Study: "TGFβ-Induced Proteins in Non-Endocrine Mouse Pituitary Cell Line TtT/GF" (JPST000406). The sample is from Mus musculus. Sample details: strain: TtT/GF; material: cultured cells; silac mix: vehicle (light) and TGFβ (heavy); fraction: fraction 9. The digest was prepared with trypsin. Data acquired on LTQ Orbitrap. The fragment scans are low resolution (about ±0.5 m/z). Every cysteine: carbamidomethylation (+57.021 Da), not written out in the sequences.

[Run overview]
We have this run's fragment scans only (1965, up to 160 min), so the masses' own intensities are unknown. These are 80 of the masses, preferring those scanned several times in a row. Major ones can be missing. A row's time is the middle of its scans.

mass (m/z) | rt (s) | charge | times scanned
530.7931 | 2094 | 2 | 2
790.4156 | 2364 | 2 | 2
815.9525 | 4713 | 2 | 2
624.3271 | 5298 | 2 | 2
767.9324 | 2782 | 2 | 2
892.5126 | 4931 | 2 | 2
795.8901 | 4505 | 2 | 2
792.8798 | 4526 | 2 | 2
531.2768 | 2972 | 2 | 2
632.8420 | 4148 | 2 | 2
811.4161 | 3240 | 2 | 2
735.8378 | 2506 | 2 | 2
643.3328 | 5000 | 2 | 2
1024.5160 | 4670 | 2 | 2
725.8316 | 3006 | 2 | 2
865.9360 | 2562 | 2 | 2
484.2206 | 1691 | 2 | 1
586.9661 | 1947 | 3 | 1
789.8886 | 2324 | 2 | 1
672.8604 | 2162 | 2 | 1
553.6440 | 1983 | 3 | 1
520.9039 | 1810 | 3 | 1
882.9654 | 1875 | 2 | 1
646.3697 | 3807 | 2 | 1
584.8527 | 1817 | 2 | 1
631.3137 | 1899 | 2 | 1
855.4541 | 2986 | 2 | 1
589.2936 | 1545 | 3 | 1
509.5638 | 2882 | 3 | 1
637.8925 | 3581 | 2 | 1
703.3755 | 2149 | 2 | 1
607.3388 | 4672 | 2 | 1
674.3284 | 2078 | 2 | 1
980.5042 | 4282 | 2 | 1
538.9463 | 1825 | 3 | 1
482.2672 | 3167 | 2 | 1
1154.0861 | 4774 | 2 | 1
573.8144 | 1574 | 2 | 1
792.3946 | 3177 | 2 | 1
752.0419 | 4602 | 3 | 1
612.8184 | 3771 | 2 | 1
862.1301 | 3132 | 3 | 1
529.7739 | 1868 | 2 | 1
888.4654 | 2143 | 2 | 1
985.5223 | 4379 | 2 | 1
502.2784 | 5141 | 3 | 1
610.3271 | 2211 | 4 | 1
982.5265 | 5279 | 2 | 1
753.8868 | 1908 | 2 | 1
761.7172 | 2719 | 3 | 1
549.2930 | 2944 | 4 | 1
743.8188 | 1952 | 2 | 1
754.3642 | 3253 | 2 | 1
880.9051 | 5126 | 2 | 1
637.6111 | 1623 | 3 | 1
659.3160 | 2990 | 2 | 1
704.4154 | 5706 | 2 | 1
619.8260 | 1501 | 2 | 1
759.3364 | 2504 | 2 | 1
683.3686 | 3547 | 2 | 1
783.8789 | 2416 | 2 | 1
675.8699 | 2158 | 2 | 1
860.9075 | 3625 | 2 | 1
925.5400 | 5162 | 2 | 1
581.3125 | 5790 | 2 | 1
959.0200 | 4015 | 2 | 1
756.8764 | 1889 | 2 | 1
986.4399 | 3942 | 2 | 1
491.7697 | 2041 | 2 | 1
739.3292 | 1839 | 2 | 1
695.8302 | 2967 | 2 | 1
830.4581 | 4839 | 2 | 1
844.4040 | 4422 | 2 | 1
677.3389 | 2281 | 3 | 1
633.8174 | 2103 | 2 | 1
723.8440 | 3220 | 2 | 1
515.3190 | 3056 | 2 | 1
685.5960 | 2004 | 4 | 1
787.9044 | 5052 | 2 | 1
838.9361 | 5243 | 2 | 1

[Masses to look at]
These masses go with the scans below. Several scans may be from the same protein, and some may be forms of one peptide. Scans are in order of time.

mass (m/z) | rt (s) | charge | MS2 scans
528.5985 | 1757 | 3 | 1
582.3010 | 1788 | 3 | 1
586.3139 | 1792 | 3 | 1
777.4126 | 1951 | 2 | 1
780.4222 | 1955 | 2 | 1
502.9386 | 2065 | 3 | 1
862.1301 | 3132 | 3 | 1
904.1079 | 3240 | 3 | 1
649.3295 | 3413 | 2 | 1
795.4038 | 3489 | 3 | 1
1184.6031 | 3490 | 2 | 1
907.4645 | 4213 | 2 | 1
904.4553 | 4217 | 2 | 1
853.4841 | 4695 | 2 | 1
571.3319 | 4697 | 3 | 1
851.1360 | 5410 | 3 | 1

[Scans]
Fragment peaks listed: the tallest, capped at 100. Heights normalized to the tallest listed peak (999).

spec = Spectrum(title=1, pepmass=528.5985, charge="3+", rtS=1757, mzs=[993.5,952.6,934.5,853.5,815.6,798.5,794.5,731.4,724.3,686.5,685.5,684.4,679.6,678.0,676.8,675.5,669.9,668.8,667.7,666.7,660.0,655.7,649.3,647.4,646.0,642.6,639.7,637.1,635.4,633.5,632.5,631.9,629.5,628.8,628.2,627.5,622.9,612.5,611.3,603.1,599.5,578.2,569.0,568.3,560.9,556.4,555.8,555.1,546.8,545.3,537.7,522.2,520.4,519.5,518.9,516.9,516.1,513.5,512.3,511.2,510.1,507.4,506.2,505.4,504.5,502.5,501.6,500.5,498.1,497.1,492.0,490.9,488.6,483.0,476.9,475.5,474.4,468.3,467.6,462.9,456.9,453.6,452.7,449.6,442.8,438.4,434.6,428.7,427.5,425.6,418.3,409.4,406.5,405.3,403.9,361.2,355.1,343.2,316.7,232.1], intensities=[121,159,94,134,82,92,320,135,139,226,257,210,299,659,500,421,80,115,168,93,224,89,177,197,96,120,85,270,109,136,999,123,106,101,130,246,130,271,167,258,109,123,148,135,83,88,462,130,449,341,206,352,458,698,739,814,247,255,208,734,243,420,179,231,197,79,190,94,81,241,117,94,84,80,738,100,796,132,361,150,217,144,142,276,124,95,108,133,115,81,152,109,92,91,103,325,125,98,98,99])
Putative peptide: ESAHGVQSGVSAIEGR (secure)
From: EMILIN-2 (Emilin2, Q8K482)
Assigned peaks: y2 at 232.1 | y3 at 361.2 | y9^2 at 438.4 | y4 at 474.4 | y4 iso1 at 475.5 | b10^2 at 476.9 | y5 at 545.3 | b12^2 at 555.8 | b13^2 at 612.5 | y6 at 632.5 | y6 iso1 at 633.5 | b14^2 at 676.8 | y14^2 at 684.4 | y7 at 731.4 | b9 at 853.5 | b10 at 952.6

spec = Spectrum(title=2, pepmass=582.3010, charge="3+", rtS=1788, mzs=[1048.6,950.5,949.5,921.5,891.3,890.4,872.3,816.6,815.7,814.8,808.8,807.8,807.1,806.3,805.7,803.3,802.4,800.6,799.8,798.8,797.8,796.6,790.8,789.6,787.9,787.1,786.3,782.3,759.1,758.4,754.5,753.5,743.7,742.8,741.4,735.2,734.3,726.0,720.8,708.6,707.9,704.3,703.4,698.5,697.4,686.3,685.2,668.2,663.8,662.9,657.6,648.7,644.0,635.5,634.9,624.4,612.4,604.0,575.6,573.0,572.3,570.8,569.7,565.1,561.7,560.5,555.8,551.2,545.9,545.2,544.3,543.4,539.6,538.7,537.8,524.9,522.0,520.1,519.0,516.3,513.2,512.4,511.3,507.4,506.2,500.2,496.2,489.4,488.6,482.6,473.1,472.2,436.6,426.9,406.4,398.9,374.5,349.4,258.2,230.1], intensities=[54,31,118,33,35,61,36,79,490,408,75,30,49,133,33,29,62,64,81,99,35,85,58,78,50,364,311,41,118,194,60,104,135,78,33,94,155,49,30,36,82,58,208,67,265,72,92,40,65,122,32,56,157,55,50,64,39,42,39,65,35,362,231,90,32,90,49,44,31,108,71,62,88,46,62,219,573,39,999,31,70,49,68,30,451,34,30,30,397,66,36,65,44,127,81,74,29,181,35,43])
Putative peptide: NDTKEDVFVHQTAIK (secure)
From: Y-box-binding protein 1 (Ybx1, P62960) (or a close relative)
Assigned peaks: y6^2 at 349.4 | y13^3 at 506.2 | y9^2 at 522.0 | b9^2 at 524.9 | y5 at 560.5 | y5 iso1 at 561.7 | y11^2 at 644.0 | b6-H2O at 685.2 | y6 at 697.4 | y6 iso1 at 698.5 | b6 at 703.4 | b6 iso1 at 704.3 | b12^2 or y12^2 at 707.9 | b13-H2O^2 at 734.3 | b13^2 at 743.7 | y13^2 at 758.4 | y7 at 796.6 | b7 at 802.4 | b7 iso1 at 803.3 | y14^2 at 815.7 | b8 at 949.5 | b8 iso1 at 950.5 | b9 at 1048.6

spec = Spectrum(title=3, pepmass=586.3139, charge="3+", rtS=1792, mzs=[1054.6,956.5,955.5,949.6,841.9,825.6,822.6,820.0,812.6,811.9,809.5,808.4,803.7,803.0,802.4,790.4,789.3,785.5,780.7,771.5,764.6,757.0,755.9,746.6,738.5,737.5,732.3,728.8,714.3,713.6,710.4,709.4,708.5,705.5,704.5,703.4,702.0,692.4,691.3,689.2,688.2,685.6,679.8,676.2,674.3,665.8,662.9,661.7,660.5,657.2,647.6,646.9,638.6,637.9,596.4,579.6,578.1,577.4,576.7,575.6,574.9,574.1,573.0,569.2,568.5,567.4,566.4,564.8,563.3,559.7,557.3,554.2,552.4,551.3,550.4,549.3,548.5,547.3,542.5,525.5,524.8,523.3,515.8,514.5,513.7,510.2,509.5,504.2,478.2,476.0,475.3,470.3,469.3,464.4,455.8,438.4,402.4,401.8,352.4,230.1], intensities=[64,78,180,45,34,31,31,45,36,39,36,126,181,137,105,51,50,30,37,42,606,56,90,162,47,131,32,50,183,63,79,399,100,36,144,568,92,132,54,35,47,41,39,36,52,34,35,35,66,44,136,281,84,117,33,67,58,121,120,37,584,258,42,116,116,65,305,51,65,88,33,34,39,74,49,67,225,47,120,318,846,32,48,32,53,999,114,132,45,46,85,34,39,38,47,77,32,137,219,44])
Putative peptide: NDTK(+6.02)EDVFVHQTAIK(+6.02) (secure)
From: Y-box-binding protein 1 (Ybx1, P62960) (or a close relative)
Assigned peaks: b2 at 230.1 | y6^2 at 352.4 | y7^2 at 401.8 | y4 at 438.4 | y8^2 at 475.3 | y13^3 at 510.2 | y9^2 at 524.8 | y14^3 or y5-H2O at 548.5 | y5 at 566.4 | y5 iso1 at 567.4 | b5-NH3 at 577.4 | y11-H2O^2 at 637.9 | y11^2 at 646.9 | b6-NH3 at 692.4 | b12-H2O^2 at 702.0 | y6 at 703.4 | y6 iso1 at 704.5 | b6 at 709.4 | b6 iso1 at 710.4 | y12^2 at 714.3 | b13-H2O^2 at 737.5 | b13^2 at 746.6 | y13^2 at 764.6 | y7 at 802.4 | b14^2 at 803.0 | b7 at 808.4 | b7 iso1 at 809.5 | y8 at 949.6 | b8 at 955.5 | b8 iso1 at 956.5 | b9 at 1054.6

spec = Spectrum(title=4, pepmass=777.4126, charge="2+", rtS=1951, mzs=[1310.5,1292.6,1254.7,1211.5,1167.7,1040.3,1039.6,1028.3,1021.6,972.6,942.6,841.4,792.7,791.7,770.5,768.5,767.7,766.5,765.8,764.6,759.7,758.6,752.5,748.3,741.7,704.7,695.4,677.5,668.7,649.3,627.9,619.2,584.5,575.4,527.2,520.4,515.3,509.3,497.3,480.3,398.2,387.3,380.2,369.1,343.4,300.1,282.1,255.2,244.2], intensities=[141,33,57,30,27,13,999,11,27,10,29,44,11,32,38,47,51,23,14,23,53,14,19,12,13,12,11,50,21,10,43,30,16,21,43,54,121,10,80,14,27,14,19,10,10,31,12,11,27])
Putative peptide: SLVSQPTAPNSEVPK (secure)
From: FERM, ARHGEF and pleckstrin domain-containing protein 1 (Farp1, F8VPU2)
Assigned peaks: y2 at 244.2 | b3 at 300.1 | b5-H2O at 497.3 | b5 at 515.3 | y10^2 at 520.4 | y11-H2O^2 at 575.4 | y12^2 at 627.9 | y13^2 at 677.5 | b8-H2O at 766.5 | y7 at 770.5 | y8 at 841.4 | y9 at 942.6 | y10-H2O at 1021.6 | y10 at 1039.6 | y11 at 1167.7 | b12 at 1211.5 | y12 at 1254.7 | b13-H2O at 1292.6 | b13 at 1310.5

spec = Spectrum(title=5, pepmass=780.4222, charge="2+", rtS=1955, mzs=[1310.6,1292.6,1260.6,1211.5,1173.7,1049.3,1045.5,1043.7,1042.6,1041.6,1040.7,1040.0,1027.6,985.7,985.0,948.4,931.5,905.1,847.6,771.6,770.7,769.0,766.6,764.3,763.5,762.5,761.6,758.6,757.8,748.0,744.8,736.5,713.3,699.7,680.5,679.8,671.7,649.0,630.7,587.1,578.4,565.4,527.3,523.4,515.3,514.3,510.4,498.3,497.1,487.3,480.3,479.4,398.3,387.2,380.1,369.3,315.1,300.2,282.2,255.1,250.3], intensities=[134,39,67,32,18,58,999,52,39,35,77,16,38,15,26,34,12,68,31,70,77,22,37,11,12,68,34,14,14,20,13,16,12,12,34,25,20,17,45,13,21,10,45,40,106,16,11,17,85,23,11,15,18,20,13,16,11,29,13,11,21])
Relative to scan 4, this peptide measures about 6.02 Da heavier. Shared peaks include that scan's b3, b5, b12 and b13. Moved by the same mass, divided by the ion's charge: scan 4's y2 to 250.3, y8 to 847.6, y9 to 948.4, y10 to 1045.5, y10^2 to 523.4.
Putative peptide: SLVSQPTAPNSEVPK(+6.02) (secure)
From: FERM, ARHGEF and pleckstrin domain-containing protein 1 (Farp1, F8VPU2)
Assigned peaks: y2 at 250.3 | b3 at 300.2 | b4 at 387.2 | a5 at 487.3 | b5-H2O at 497.1 | b5 at 515.3 | y10^2 at 523.4 | y12^2 at 630.7 | y13^2 at 680.5 | y8 at 847.6 | y9 at 948.4 | y10-H2O at 1027.6 | y10 at 1045.5 | b12 at 1211.5 | y12 at 1260.6 | b13-H2O at 1292.6 | b13 at 1310.6

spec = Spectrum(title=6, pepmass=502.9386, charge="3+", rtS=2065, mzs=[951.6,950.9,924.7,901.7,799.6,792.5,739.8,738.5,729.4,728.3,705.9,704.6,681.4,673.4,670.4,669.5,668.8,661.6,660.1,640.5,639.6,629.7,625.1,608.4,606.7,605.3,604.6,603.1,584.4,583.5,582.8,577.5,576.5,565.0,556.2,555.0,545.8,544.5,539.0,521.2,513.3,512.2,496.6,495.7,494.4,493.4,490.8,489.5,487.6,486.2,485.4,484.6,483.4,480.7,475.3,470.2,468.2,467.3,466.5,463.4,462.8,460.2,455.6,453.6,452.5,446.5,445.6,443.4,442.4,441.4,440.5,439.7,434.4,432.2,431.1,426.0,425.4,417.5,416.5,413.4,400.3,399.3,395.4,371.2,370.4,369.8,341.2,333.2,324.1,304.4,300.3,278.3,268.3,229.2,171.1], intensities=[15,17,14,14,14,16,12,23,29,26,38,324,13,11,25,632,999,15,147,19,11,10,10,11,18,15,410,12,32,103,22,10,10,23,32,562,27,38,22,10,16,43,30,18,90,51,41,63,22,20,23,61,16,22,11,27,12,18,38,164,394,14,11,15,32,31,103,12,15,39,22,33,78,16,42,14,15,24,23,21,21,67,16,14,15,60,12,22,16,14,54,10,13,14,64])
Putative peptide: VAEVLAGEGHLYSR(+6.02) (secure)
From: Fatty acid synthase (Fasn, P19096)
Assigned peaks: b2 at 171.1 | b3 at 300.3 | b4 at 399.3 | b4 iso1 at 400.3 | y3 at 431.1 | y3 iso1 at 432.2 | y7^2 at 434.4 | y8^2 at 462.8 | b5-H2O at 494.4 | b5 at 512.2 | b5 iso1 at 513.3 | b11^2 at 539.0 | y4 at 544.5 | y10^2 at 555.0 | b6 at 583.5 | b6 iso1 at 584.4 | y11^2 at 604.6 | y12-H2O^2 at 660.1 | y12^2 at 668.8 | y13^2 at 704.6 | y6 at 738.5

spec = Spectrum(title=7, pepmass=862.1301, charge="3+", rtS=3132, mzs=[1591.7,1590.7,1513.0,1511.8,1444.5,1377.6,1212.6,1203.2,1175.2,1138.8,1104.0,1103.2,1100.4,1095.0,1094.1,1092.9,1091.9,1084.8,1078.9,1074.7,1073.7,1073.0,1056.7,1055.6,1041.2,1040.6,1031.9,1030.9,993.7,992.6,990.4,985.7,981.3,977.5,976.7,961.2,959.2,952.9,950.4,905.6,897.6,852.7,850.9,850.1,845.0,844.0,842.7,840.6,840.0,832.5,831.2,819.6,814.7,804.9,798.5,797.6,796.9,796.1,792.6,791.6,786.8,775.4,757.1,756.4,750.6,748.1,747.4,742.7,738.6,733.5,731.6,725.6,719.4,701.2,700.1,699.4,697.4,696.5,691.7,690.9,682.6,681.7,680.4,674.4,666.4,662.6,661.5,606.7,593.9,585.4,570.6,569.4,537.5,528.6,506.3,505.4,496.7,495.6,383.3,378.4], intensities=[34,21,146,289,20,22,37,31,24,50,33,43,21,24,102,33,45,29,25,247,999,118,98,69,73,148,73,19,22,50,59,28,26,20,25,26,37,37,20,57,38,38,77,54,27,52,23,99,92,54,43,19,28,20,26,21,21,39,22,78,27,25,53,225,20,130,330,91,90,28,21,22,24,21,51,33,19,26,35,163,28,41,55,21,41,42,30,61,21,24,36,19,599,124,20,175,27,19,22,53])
Putative peptide: TK(+6.02)TETITGFQVDAIPANGQTPVQR(+6.02) (secure)
From: Fibronectin (Fn1, P11276)
Assigned peaks: y4 at 505.4 | y4 iso1 at 506.3 | y10^2 at 537.5 | b6 at 680.4 | b13-H2O^2 at 690.9 | b13^2 at 700.1 | b14-H2O^2 at 747.4 | b14^2 at 756.4 | y7 at 791.6 | y7 iso1 at 792.6 | b16^2 at 840.6 | b17^2 at 897.6 | y8 at 905.6 | y9 at 976.7 | y9 iso1 at 977.5 | b9 at 985.7 | b20^2 at 1040.6 | y10-H2O at 1055.6 | y10-NH3 at 1056.7 | y10 at 1073.7 | y10 iso1 at 1074.7 | b22^2 at 1138.8 | b14 at 1511.8 | b14 iso1 at 1513.0

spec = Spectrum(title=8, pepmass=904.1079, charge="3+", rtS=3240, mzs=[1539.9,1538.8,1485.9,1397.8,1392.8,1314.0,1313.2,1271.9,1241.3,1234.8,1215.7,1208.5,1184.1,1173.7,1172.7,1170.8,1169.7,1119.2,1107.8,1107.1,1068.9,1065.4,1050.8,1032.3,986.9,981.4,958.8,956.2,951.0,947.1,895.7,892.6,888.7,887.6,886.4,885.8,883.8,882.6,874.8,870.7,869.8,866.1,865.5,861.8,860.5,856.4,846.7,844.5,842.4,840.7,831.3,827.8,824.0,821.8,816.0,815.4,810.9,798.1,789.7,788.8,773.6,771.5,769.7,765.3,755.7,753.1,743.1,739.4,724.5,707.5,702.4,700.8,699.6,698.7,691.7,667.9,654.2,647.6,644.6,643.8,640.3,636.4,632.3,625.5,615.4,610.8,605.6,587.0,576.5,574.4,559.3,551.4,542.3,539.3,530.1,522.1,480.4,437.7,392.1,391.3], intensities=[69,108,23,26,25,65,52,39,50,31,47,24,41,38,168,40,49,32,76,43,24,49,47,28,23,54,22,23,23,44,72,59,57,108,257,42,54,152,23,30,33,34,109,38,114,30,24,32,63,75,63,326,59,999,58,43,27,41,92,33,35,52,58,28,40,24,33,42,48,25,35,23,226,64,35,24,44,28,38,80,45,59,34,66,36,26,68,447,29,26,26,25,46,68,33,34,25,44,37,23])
Putative peptide: MVPPDAPSSVSTGSPQPPSFTYAQQK(+6.02) (probable)
From: Zyxin (Zyx, Q62523)
Assigned peaks: y4 at 480.4 | y10^2 at 587.0 | y5 at 643.8 | y5 iso1 at 644.6 | y12^2 at 699.6 | y15^2 at 821.8 | y16^2 at 865.5 | b9 at 882.6 | b9 iso1 at 883.8 | b12 at 1169.7 | b12 iso1 at 1170.8 | y10 at 1172.7 | y10 iso1 at 1173.7 | y12 at 1397.8 | b16 at 1538.8 | b16 iso1 at 1539.9

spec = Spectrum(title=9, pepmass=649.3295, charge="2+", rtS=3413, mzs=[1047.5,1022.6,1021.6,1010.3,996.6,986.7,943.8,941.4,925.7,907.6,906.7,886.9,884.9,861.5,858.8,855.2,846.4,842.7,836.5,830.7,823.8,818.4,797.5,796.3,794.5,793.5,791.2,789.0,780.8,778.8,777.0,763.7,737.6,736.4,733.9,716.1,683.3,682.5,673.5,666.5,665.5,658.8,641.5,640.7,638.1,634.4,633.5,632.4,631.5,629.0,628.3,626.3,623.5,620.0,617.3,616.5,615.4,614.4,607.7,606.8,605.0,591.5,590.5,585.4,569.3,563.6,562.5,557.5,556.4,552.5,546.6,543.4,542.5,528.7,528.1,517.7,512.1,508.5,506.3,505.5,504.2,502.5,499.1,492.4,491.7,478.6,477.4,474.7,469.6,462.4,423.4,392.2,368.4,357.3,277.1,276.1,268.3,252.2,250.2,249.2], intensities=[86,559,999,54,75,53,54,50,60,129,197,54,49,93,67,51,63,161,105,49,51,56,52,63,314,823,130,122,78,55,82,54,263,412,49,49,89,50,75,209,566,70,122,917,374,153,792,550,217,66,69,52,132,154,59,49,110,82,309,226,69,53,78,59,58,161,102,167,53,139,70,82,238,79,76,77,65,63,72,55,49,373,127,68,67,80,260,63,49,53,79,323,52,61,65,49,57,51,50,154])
Putative peptide: YLDLGAYYSAR(+6.02) (secure)
From: NADH dehydrogenase [ubiquinone] 1 beta subcomplex subunit 10 (Ndufb10, Q9DCS9)
Assigned peaks: a2 at 249.2 | y2 at 252.2 | b2 at 277.1 | b3 at 392.2 | a4 at 477.4 | y4 at 502.5 | b4 at 505.5 | b5 at 562.5 | b6-H2O at 615.4 | b6-H2O iso1 at 616.5 | b6 at 633.5 | b6 iso1 at 634.4 | precursor-H2O^2 at 640.7 | y5 at 665.5 | y5 iso1 at 666.5 | y6 at 736.4 | y7 at 793.5 | y7 iso1 at 794.5 | b7 at 796.3 | y8 at 906.7 | y8 iso1 at 907.6 | y9 at 1021.6 | y9 iso1 at 1022.6

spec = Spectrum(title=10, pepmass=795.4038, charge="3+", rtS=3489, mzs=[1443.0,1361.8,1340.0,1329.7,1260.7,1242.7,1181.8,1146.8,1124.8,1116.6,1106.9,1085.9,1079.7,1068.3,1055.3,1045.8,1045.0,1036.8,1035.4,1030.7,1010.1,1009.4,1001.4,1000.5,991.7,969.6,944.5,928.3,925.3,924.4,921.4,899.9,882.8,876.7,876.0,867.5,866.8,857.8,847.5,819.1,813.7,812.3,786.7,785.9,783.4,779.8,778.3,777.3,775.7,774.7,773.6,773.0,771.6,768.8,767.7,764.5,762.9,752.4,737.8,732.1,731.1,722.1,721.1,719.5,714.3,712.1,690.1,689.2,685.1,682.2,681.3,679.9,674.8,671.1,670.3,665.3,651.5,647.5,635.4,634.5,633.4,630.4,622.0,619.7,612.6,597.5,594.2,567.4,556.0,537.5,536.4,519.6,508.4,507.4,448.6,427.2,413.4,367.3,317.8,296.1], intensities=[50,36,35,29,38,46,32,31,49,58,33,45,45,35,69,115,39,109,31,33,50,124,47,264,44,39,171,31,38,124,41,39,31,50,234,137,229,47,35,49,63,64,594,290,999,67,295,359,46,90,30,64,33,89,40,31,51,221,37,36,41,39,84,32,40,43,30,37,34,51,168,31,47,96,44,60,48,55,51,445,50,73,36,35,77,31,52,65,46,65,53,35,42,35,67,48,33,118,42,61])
Putative peptide: K(+6.02)DLYANNVLSGGTTM(+15.99)YPGIADR(+6.02) (probable)
From: Actin, aortic smooth muscle (Acta2, P62737) (or a close relative)
Assigned peaks: y3 at 367.3 | b5 at 597.5 | y6 at 634.5 | y6 iso1 at 635.4 | b14^2 at 721.1 | y14^2 at 731.1 | b15-H2O^2 or b15-NH3^2 at 785.9 | b16^2 at 876.0 | b17^2 or b8 at 924.4 | y8 at 944.5 | b19-H2O^2 at 1000.5 | b19^2 at 1009.4 | b10 at 1124.8 | b11 at 1181.8 | y12 at 1260.7

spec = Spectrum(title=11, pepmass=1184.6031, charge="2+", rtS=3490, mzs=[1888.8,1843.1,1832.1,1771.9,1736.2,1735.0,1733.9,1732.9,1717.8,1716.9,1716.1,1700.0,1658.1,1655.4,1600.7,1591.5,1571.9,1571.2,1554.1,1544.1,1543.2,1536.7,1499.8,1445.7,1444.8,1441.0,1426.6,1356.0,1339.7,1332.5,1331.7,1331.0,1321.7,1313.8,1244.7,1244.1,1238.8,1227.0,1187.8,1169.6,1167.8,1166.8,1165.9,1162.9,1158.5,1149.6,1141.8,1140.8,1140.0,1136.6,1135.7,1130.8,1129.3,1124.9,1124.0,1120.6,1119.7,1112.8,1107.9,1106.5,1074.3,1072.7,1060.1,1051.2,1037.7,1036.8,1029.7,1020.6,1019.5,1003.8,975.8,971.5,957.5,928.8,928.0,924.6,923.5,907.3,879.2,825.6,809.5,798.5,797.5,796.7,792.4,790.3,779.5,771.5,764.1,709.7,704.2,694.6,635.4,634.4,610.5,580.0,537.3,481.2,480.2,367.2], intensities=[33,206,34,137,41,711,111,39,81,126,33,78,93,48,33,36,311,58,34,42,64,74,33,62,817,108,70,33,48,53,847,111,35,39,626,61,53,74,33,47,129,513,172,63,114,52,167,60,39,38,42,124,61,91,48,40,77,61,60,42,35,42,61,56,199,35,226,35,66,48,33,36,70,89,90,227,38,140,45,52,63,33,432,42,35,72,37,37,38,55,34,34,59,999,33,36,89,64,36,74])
Against scan 10, this peptide measures about 16.00 Da lighter. Recurring here: scan 10's b10, y3 and y6. Shifted by that mass: that scan's y8 to 928.8, y12 to 1244.7.
Putative peptide: K(+6.02)DLYANNVLSGGTTMYPGIADR(+6.02) (secure)
From: Actin, aortic smooth muscle (Acta2, P62737) (or a close relative)
Assigned peaks: y3 at 367.2 | y5 at 537.3 | y6 at 634.4 | y6 iso1 at 635.4 | b6-NH3 at 694.6 | y7-H2O at 779.5 | y7 at 797.5 | y7 iso1 at 798.5 | b7 at 825.6 | b8 at 924.6 | y8 at 928.8 | y19^2 at 1003.8 | y9 at 1029.7 | b9 at 1037.7 | b10 at 1124.9 | y10 at 1130.8 | y11 at 1187.8 | b12 at 1238.8 | y12 at 1244.7 | y13-H2O at 1313.8 | b13-H2O at 1321.7 | y13 at 1331.7 | b13 at 1339.7 | b14 at 1441.0 | y14 at 1444.8 | y14 iso1 at 1445.7 | b15 at 1571.9 | y16 at 1658.1 | b16-H2O at 1716.9 | b16-H2O iso1 at 1717.8 | b16 at 1735.0 | b16 iso1 at 1736.2 | y17 at 1771.9 | b17 at 1832.1 | y18 at 1843.1

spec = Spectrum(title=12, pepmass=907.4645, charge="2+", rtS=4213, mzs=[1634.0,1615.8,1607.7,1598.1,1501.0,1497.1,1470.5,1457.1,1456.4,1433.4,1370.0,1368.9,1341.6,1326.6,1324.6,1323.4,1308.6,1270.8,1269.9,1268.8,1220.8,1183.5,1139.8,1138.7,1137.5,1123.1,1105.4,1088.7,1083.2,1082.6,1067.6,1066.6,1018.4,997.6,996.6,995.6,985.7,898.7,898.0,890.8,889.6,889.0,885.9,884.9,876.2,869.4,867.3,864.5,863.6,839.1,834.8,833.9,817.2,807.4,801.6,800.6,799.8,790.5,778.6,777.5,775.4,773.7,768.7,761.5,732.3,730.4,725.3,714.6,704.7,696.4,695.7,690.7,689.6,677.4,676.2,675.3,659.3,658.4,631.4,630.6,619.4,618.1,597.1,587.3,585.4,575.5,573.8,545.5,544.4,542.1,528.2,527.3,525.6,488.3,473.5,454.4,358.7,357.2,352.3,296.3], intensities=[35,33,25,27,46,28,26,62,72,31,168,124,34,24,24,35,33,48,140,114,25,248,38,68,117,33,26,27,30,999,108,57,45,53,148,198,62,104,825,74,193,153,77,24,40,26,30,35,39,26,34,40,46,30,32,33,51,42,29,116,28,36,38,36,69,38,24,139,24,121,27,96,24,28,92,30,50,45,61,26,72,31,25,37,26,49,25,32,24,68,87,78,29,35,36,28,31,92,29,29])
Putative peptide: VTIMWTPPDSVVSGYR(+6.02) (secure)
From: Fibronectin (Fn1, P11276)
Assigned peaks: b3-H2O at 296.3 | y4 at 488.3 | y5 at 587.3 | b5 at 631.4 | b6-H2O at 714.6 | b6 at 732.3 | precursor-H2O^2 at 898.0 | y9 at 985.7 | y10 at 1082.6 | y11 at 1183.5 | b12-H2O at 1308.6 | b12 at 1326.6 | y12 at 1370.0 | b15-H2O at 1615.8

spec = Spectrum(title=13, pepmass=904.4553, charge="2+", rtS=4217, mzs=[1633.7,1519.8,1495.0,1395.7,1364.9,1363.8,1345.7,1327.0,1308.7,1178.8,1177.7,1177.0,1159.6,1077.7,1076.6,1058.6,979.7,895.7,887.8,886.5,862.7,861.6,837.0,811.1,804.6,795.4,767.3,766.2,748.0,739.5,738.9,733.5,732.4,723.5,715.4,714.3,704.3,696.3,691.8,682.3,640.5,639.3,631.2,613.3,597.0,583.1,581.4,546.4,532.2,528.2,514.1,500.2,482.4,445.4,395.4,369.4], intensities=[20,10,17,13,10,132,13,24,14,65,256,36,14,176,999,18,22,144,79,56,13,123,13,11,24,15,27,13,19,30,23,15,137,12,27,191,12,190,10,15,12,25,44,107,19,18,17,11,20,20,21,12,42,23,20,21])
Compared with scan 12, this peptide measures about 6.02 Da lighter. Recurring here: that scan's b5, b6 and b12. Moved by the same mass: scan 12's y4 to 482.4, y5 to 581.4, y9 to 979.7, y10 to 1076.6, y11 to 1177.7.
Putative peptide: VTIMWTPPDSVVSGYR (secure)
From: Fibronectin (Fn1, P11276)
Assigned peaks: y3 at 395.4 | b4 at 445.4 | y4 at 482.4 | y5 at 581.4 | b5-H2O at 613.3 | b5 at 631.2 | b6-H2O at 714.3 | b6-H2O iso1 at 715.4 | b6 at 732.4 | b6 iso1 at 733.5 | y13-H2O^2 at 738.9 | y7 at 767.3 | y14^2 at 804.6 | precursor-H2O^2 at 895.7 | y9 at 979.7 | y10 at 1076.6 | y10 iso1 at 1077.7 | y11 at 1177.7 | y11 iso1 at 1178.8 | b12 at 1327.0 | y12 at 1363.8 | y12 iso1 at 1364.9 | b15 at 1633.7

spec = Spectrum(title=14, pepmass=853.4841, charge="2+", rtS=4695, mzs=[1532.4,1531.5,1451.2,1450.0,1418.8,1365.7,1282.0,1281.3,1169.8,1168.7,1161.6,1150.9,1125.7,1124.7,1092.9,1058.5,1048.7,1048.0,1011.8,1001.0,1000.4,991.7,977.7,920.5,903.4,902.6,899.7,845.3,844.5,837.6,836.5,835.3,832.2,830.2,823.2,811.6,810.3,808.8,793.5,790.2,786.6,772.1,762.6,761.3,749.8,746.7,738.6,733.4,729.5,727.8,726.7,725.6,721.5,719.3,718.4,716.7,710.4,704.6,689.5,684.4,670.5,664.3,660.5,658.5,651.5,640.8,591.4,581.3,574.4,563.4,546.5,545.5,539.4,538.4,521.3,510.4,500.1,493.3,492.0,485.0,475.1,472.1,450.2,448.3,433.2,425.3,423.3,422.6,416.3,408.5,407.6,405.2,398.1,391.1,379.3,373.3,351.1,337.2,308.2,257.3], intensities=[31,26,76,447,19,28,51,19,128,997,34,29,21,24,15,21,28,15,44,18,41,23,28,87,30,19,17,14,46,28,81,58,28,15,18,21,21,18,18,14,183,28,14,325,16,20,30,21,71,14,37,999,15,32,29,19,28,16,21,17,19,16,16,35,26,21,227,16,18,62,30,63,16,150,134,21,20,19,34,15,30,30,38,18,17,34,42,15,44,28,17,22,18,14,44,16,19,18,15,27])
Putative peptide: NAAPALPATLGALEQLR (secure)
From: Procollagen galactosyltransferase 1 (Colgalt1, Q8K297)
Assigned peaks: b3 at 257.3 | b5-NH3 at 408.5 | y3 at 416.3 | b5 at 425.3 | a6 at 510.4 | b6-NH3 at 521.3 | b6 at 538.4 | b6 iso1 at 539.4 | y4 at 545.5 | y4 iso1 at 546.5 | y5 at 658.5 | b8-NH3 at 689.5 | y14^2 at 725.6 | y6 at 729.5 | y15^2 at 761.3 | y7 at 786.6 | b10 at 920.5 | b11 at 977.7 | b12 at 1048.7 | y11-H2O at 1150.9 | b13 at 1161.6 | y11 at 1168.7 | y11 iso1 at 1169.8 | y12 at 1282.0 | y14 at 1450.0

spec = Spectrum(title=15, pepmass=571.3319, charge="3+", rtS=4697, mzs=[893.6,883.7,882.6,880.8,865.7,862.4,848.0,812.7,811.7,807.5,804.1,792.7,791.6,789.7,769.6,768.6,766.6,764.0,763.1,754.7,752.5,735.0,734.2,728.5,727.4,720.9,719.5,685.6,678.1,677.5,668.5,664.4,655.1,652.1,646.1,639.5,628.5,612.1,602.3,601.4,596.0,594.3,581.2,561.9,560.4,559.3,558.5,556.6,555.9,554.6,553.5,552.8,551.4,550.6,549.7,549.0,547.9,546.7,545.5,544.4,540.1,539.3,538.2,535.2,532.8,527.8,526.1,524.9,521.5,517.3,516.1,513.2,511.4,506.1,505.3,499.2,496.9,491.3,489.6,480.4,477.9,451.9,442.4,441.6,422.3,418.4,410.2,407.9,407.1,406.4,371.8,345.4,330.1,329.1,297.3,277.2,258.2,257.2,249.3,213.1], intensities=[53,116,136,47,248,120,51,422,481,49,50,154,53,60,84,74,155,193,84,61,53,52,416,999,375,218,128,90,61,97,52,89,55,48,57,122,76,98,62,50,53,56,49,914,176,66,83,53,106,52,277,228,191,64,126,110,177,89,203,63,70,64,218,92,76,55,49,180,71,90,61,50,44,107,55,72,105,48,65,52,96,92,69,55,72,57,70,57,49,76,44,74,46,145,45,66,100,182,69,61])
Compared with scan 14, the neutral mass is about 6.02 Da heavier. Shared peaks include that scan's b3 and b6. Moved by the same mass, divided by the ion's charge: scan 14's y3 to 422.3, y4 to 551.4, y5 to 664.4, y7 to 792.7, y14^2 to 728.5.
Putative peptide: NAAPALPATLGALEQLR(+6.02) (secure)
From: Procollagen galactosyltransferase 1 (Colgalt1, Q8K297)
Assigned peaks: b3 at 257.2 | y3 at 422.3 | b12^2 at 524.9 | b6 at 538.2 | b6 iso1 at 539.3 | y4 at 551.4 | y5 at 664.4 | y14^2 at 728.5 | y15^2 at 764.0 | b16^2 at 766.6 | y7 at 792.7 | b9 at 807.5

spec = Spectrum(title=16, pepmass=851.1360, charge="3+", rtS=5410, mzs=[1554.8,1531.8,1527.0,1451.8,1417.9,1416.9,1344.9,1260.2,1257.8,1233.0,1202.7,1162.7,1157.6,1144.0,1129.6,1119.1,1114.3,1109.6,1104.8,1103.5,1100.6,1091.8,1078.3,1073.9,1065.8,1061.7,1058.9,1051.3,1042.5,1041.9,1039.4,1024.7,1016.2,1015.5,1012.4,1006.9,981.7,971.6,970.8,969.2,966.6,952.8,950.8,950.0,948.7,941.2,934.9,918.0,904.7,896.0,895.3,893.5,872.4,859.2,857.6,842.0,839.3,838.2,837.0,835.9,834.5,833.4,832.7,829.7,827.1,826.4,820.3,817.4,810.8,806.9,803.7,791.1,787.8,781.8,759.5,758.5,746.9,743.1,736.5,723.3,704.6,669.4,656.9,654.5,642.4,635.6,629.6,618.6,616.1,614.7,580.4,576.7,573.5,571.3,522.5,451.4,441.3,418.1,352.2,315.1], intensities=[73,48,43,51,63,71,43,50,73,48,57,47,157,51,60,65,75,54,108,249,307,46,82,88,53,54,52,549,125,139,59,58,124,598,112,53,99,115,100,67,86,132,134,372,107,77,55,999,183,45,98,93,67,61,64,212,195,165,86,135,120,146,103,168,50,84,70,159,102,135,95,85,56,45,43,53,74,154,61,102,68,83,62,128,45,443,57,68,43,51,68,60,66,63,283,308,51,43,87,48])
Putative peptide: NSITLTNLNPGTEYVVSIIAVNGR(+6.02) (probable)
From: Fibronectin (Fn1, P11276)
Assigned peaks: y3 at 352.2 | y4 at 451.4 | y5 at 522.5 | y6-NH3 at 618.6 | y6 at 635.6 | y12-H2O^2 at 654.5 | y15^2 at 791.1 | a8 at 829.7 | y8 at 835.9 | y8 iso1 at 837.0 | y16-H2O^2 at 839.3 | b8 at 857.6 | b16^2 at 859.2 | b17-H2O^2 at 893.5 | y17^2 at 904.7 | y9 at 934.9 | b18-H2O^2 at 950.0 | y18-H2O^2 at 952.8 | b9 at 971.6 | y19^2 at 1012.4 | b19^2 at 1015.5 | b20-H2O^2 at 1042.5 | b20^2 at 1051.3 | b21^2 at 1100.6 | b22^2 at 1157.6

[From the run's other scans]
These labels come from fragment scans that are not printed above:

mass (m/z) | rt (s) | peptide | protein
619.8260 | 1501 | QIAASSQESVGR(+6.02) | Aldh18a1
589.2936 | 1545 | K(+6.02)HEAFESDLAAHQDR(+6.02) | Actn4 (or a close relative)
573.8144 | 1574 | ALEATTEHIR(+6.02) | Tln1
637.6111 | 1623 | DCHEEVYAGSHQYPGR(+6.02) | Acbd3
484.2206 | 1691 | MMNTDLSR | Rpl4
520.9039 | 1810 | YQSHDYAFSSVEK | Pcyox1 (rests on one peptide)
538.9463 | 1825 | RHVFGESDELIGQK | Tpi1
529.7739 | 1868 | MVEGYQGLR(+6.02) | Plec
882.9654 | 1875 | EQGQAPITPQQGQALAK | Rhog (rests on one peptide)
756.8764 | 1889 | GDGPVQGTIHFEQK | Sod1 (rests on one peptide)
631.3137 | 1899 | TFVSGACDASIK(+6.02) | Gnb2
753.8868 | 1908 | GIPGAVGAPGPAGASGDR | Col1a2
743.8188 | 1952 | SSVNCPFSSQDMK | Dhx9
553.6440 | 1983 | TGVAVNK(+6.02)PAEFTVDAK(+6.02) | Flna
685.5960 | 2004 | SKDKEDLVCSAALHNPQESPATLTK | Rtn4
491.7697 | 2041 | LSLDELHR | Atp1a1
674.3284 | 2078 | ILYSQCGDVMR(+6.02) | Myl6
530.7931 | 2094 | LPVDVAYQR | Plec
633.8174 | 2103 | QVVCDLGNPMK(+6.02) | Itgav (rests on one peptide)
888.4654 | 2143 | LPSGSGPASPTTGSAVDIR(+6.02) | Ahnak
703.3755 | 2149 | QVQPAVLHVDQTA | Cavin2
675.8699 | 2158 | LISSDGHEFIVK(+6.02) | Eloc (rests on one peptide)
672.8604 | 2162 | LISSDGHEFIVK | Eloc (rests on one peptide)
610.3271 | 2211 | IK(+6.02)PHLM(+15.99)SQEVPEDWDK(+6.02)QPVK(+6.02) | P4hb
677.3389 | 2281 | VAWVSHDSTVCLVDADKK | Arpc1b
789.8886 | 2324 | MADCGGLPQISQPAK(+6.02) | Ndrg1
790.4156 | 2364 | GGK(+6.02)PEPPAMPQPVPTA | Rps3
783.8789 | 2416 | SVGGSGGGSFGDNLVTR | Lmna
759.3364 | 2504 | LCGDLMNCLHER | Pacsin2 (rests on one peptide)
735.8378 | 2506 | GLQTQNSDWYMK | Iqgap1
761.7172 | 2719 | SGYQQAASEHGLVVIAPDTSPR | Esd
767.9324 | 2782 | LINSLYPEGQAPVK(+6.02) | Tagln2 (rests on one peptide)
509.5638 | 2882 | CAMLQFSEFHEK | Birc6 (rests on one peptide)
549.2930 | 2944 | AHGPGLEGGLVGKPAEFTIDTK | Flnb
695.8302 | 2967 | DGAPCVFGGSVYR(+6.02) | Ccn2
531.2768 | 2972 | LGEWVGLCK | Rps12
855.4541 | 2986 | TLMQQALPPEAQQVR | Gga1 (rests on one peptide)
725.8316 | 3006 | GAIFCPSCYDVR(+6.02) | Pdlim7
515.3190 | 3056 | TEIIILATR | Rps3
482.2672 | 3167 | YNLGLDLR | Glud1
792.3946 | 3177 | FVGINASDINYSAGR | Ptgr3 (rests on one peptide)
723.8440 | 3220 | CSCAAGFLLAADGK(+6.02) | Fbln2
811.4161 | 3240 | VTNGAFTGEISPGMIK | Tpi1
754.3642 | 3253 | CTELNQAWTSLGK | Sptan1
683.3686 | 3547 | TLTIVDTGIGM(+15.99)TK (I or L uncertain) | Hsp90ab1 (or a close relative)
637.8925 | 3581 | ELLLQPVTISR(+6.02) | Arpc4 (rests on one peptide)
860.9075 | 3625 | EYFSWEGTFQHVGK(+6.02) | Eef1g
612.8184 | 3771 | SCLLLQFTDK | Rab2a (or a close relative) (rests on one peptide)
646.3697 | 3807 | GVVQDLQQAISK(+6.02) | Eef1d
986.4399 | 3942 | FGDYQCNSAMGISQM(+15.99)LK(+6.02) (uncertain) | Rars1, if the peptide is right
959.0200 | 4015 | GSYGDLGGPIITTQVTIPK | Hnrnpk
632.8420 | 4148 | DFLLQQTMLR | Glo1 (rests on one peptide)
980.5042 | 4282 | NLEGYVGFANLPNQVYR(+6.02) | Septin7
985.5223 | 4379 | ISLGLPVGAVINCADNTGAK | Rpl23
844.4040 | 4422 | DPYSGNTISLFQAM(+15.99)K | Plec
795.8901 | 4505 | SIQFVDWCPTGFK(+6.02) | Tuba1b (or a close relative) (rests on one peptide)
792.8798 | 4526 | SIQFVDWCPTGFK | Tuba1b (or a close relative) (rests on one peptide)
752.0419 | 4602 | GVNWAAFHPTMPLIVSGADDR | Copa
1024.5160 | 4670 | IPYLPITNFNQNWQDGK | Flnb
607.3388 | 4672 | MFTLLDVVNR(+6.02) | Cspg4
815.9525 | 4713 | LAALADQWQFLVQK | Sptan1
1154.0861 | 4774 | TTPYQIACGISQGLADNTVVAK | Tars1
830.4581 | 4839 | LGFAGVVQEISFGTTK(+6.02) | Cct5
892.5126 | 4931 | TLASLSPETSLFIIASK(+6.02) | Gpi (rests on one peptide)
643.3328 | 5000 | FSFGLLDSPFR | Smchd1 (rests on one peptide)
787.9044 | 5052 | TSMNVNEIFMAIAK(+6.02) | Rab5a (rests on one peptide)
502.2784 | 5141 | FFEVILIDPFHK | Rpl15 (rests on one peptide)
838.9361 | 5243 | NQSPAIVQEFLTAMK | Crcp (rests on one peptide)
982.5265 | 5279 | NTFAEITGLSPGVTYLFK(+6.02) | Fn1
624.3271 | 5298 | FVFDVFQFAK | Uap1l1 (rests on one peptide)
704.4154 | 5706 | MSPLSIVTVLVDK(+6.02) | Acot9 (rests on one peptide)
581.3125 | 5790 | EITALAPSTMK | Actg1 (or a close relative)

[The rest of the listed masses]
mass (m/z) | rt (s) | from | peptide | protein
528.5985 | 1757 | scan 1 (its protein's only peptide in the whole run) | ESAHGVQSGVSAIEGR | Emilin2 (rests on one peptide)
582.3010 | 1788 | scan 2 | NDTKEDVFVHQTAIK | Ybx1 (or a close relative)
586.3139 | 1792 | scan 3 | NDTK(+6.02)EDVFVHQTAIK(+6.02) | Ybx1 (or a close relative)
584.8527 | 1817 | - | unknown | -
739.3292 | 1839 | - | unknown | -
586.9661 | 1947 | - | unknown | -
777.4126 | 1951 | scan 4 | SLVSQPTAPNSEVPK | Farp1
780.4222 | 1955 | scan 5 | SLVSQPTAPNSEVPK(+6.02) | Farp1
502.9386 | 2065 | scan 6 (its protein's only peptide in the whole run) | VAEVLAGEGHLYSR(+6.02) | Fasn (rests on one peptide)
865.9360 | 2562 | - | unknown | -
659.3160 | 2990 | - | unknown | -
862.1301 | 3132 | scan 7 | TK(+6.02)TETITGFQVDAIPANGQTPVQR(+6.02) | Fn1
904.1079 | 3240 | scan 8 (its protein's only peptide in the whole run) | MVPPDAPSSVSTGSPQPPSFTYAQQK(+6.02) | Zyx (rests on one peptide)
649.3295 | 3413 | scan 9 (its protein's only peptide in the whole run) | YLDLGAYYSAR(+6.02) | Ndufb10 (rests on one peptide)
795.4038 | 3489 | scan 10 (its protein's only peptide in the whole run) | K(+6.02)DLYANNVLSGGTTM(+15.99)YPGIADR(+6.02) | Acta2 (or a close relative) (rests on one peptide)
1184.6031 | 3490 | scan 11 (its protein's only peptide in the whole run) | K(+6.02)DLYANNVLSGGTTMYPGIADR(+6.02) | Acta2 (or a close relative) (rests on one peptide)
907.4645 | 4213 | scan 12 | VTIMWTPPDSVVSGYR(+6.02) | Fn1
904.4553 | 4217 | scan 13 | VTIMWTPPDSVVSGYR | Fn1
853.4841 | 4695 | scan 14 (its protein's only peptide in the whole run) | NAAPALPATLGALEQLR | Colgalt1 (rests on one peptide)
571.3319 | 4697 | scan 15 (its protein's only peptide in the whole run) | NAAPALPATLGALEQLR(+6.02) | Colgalt1 (rests on one peptide)
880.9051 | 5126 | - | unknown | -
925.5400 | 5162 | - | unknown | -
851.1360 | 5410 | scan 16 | NSITLTNLNPGTEYVVSIIAVNGR(+6.02) | Fn1

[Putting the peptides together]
- Scans 7, 12, 13 and 16: 3 peptides of Fibronectin (Fn1, P11276). These scans cover residues 922-937, 1501-1524 and 1926-1949 of its 2477 residues.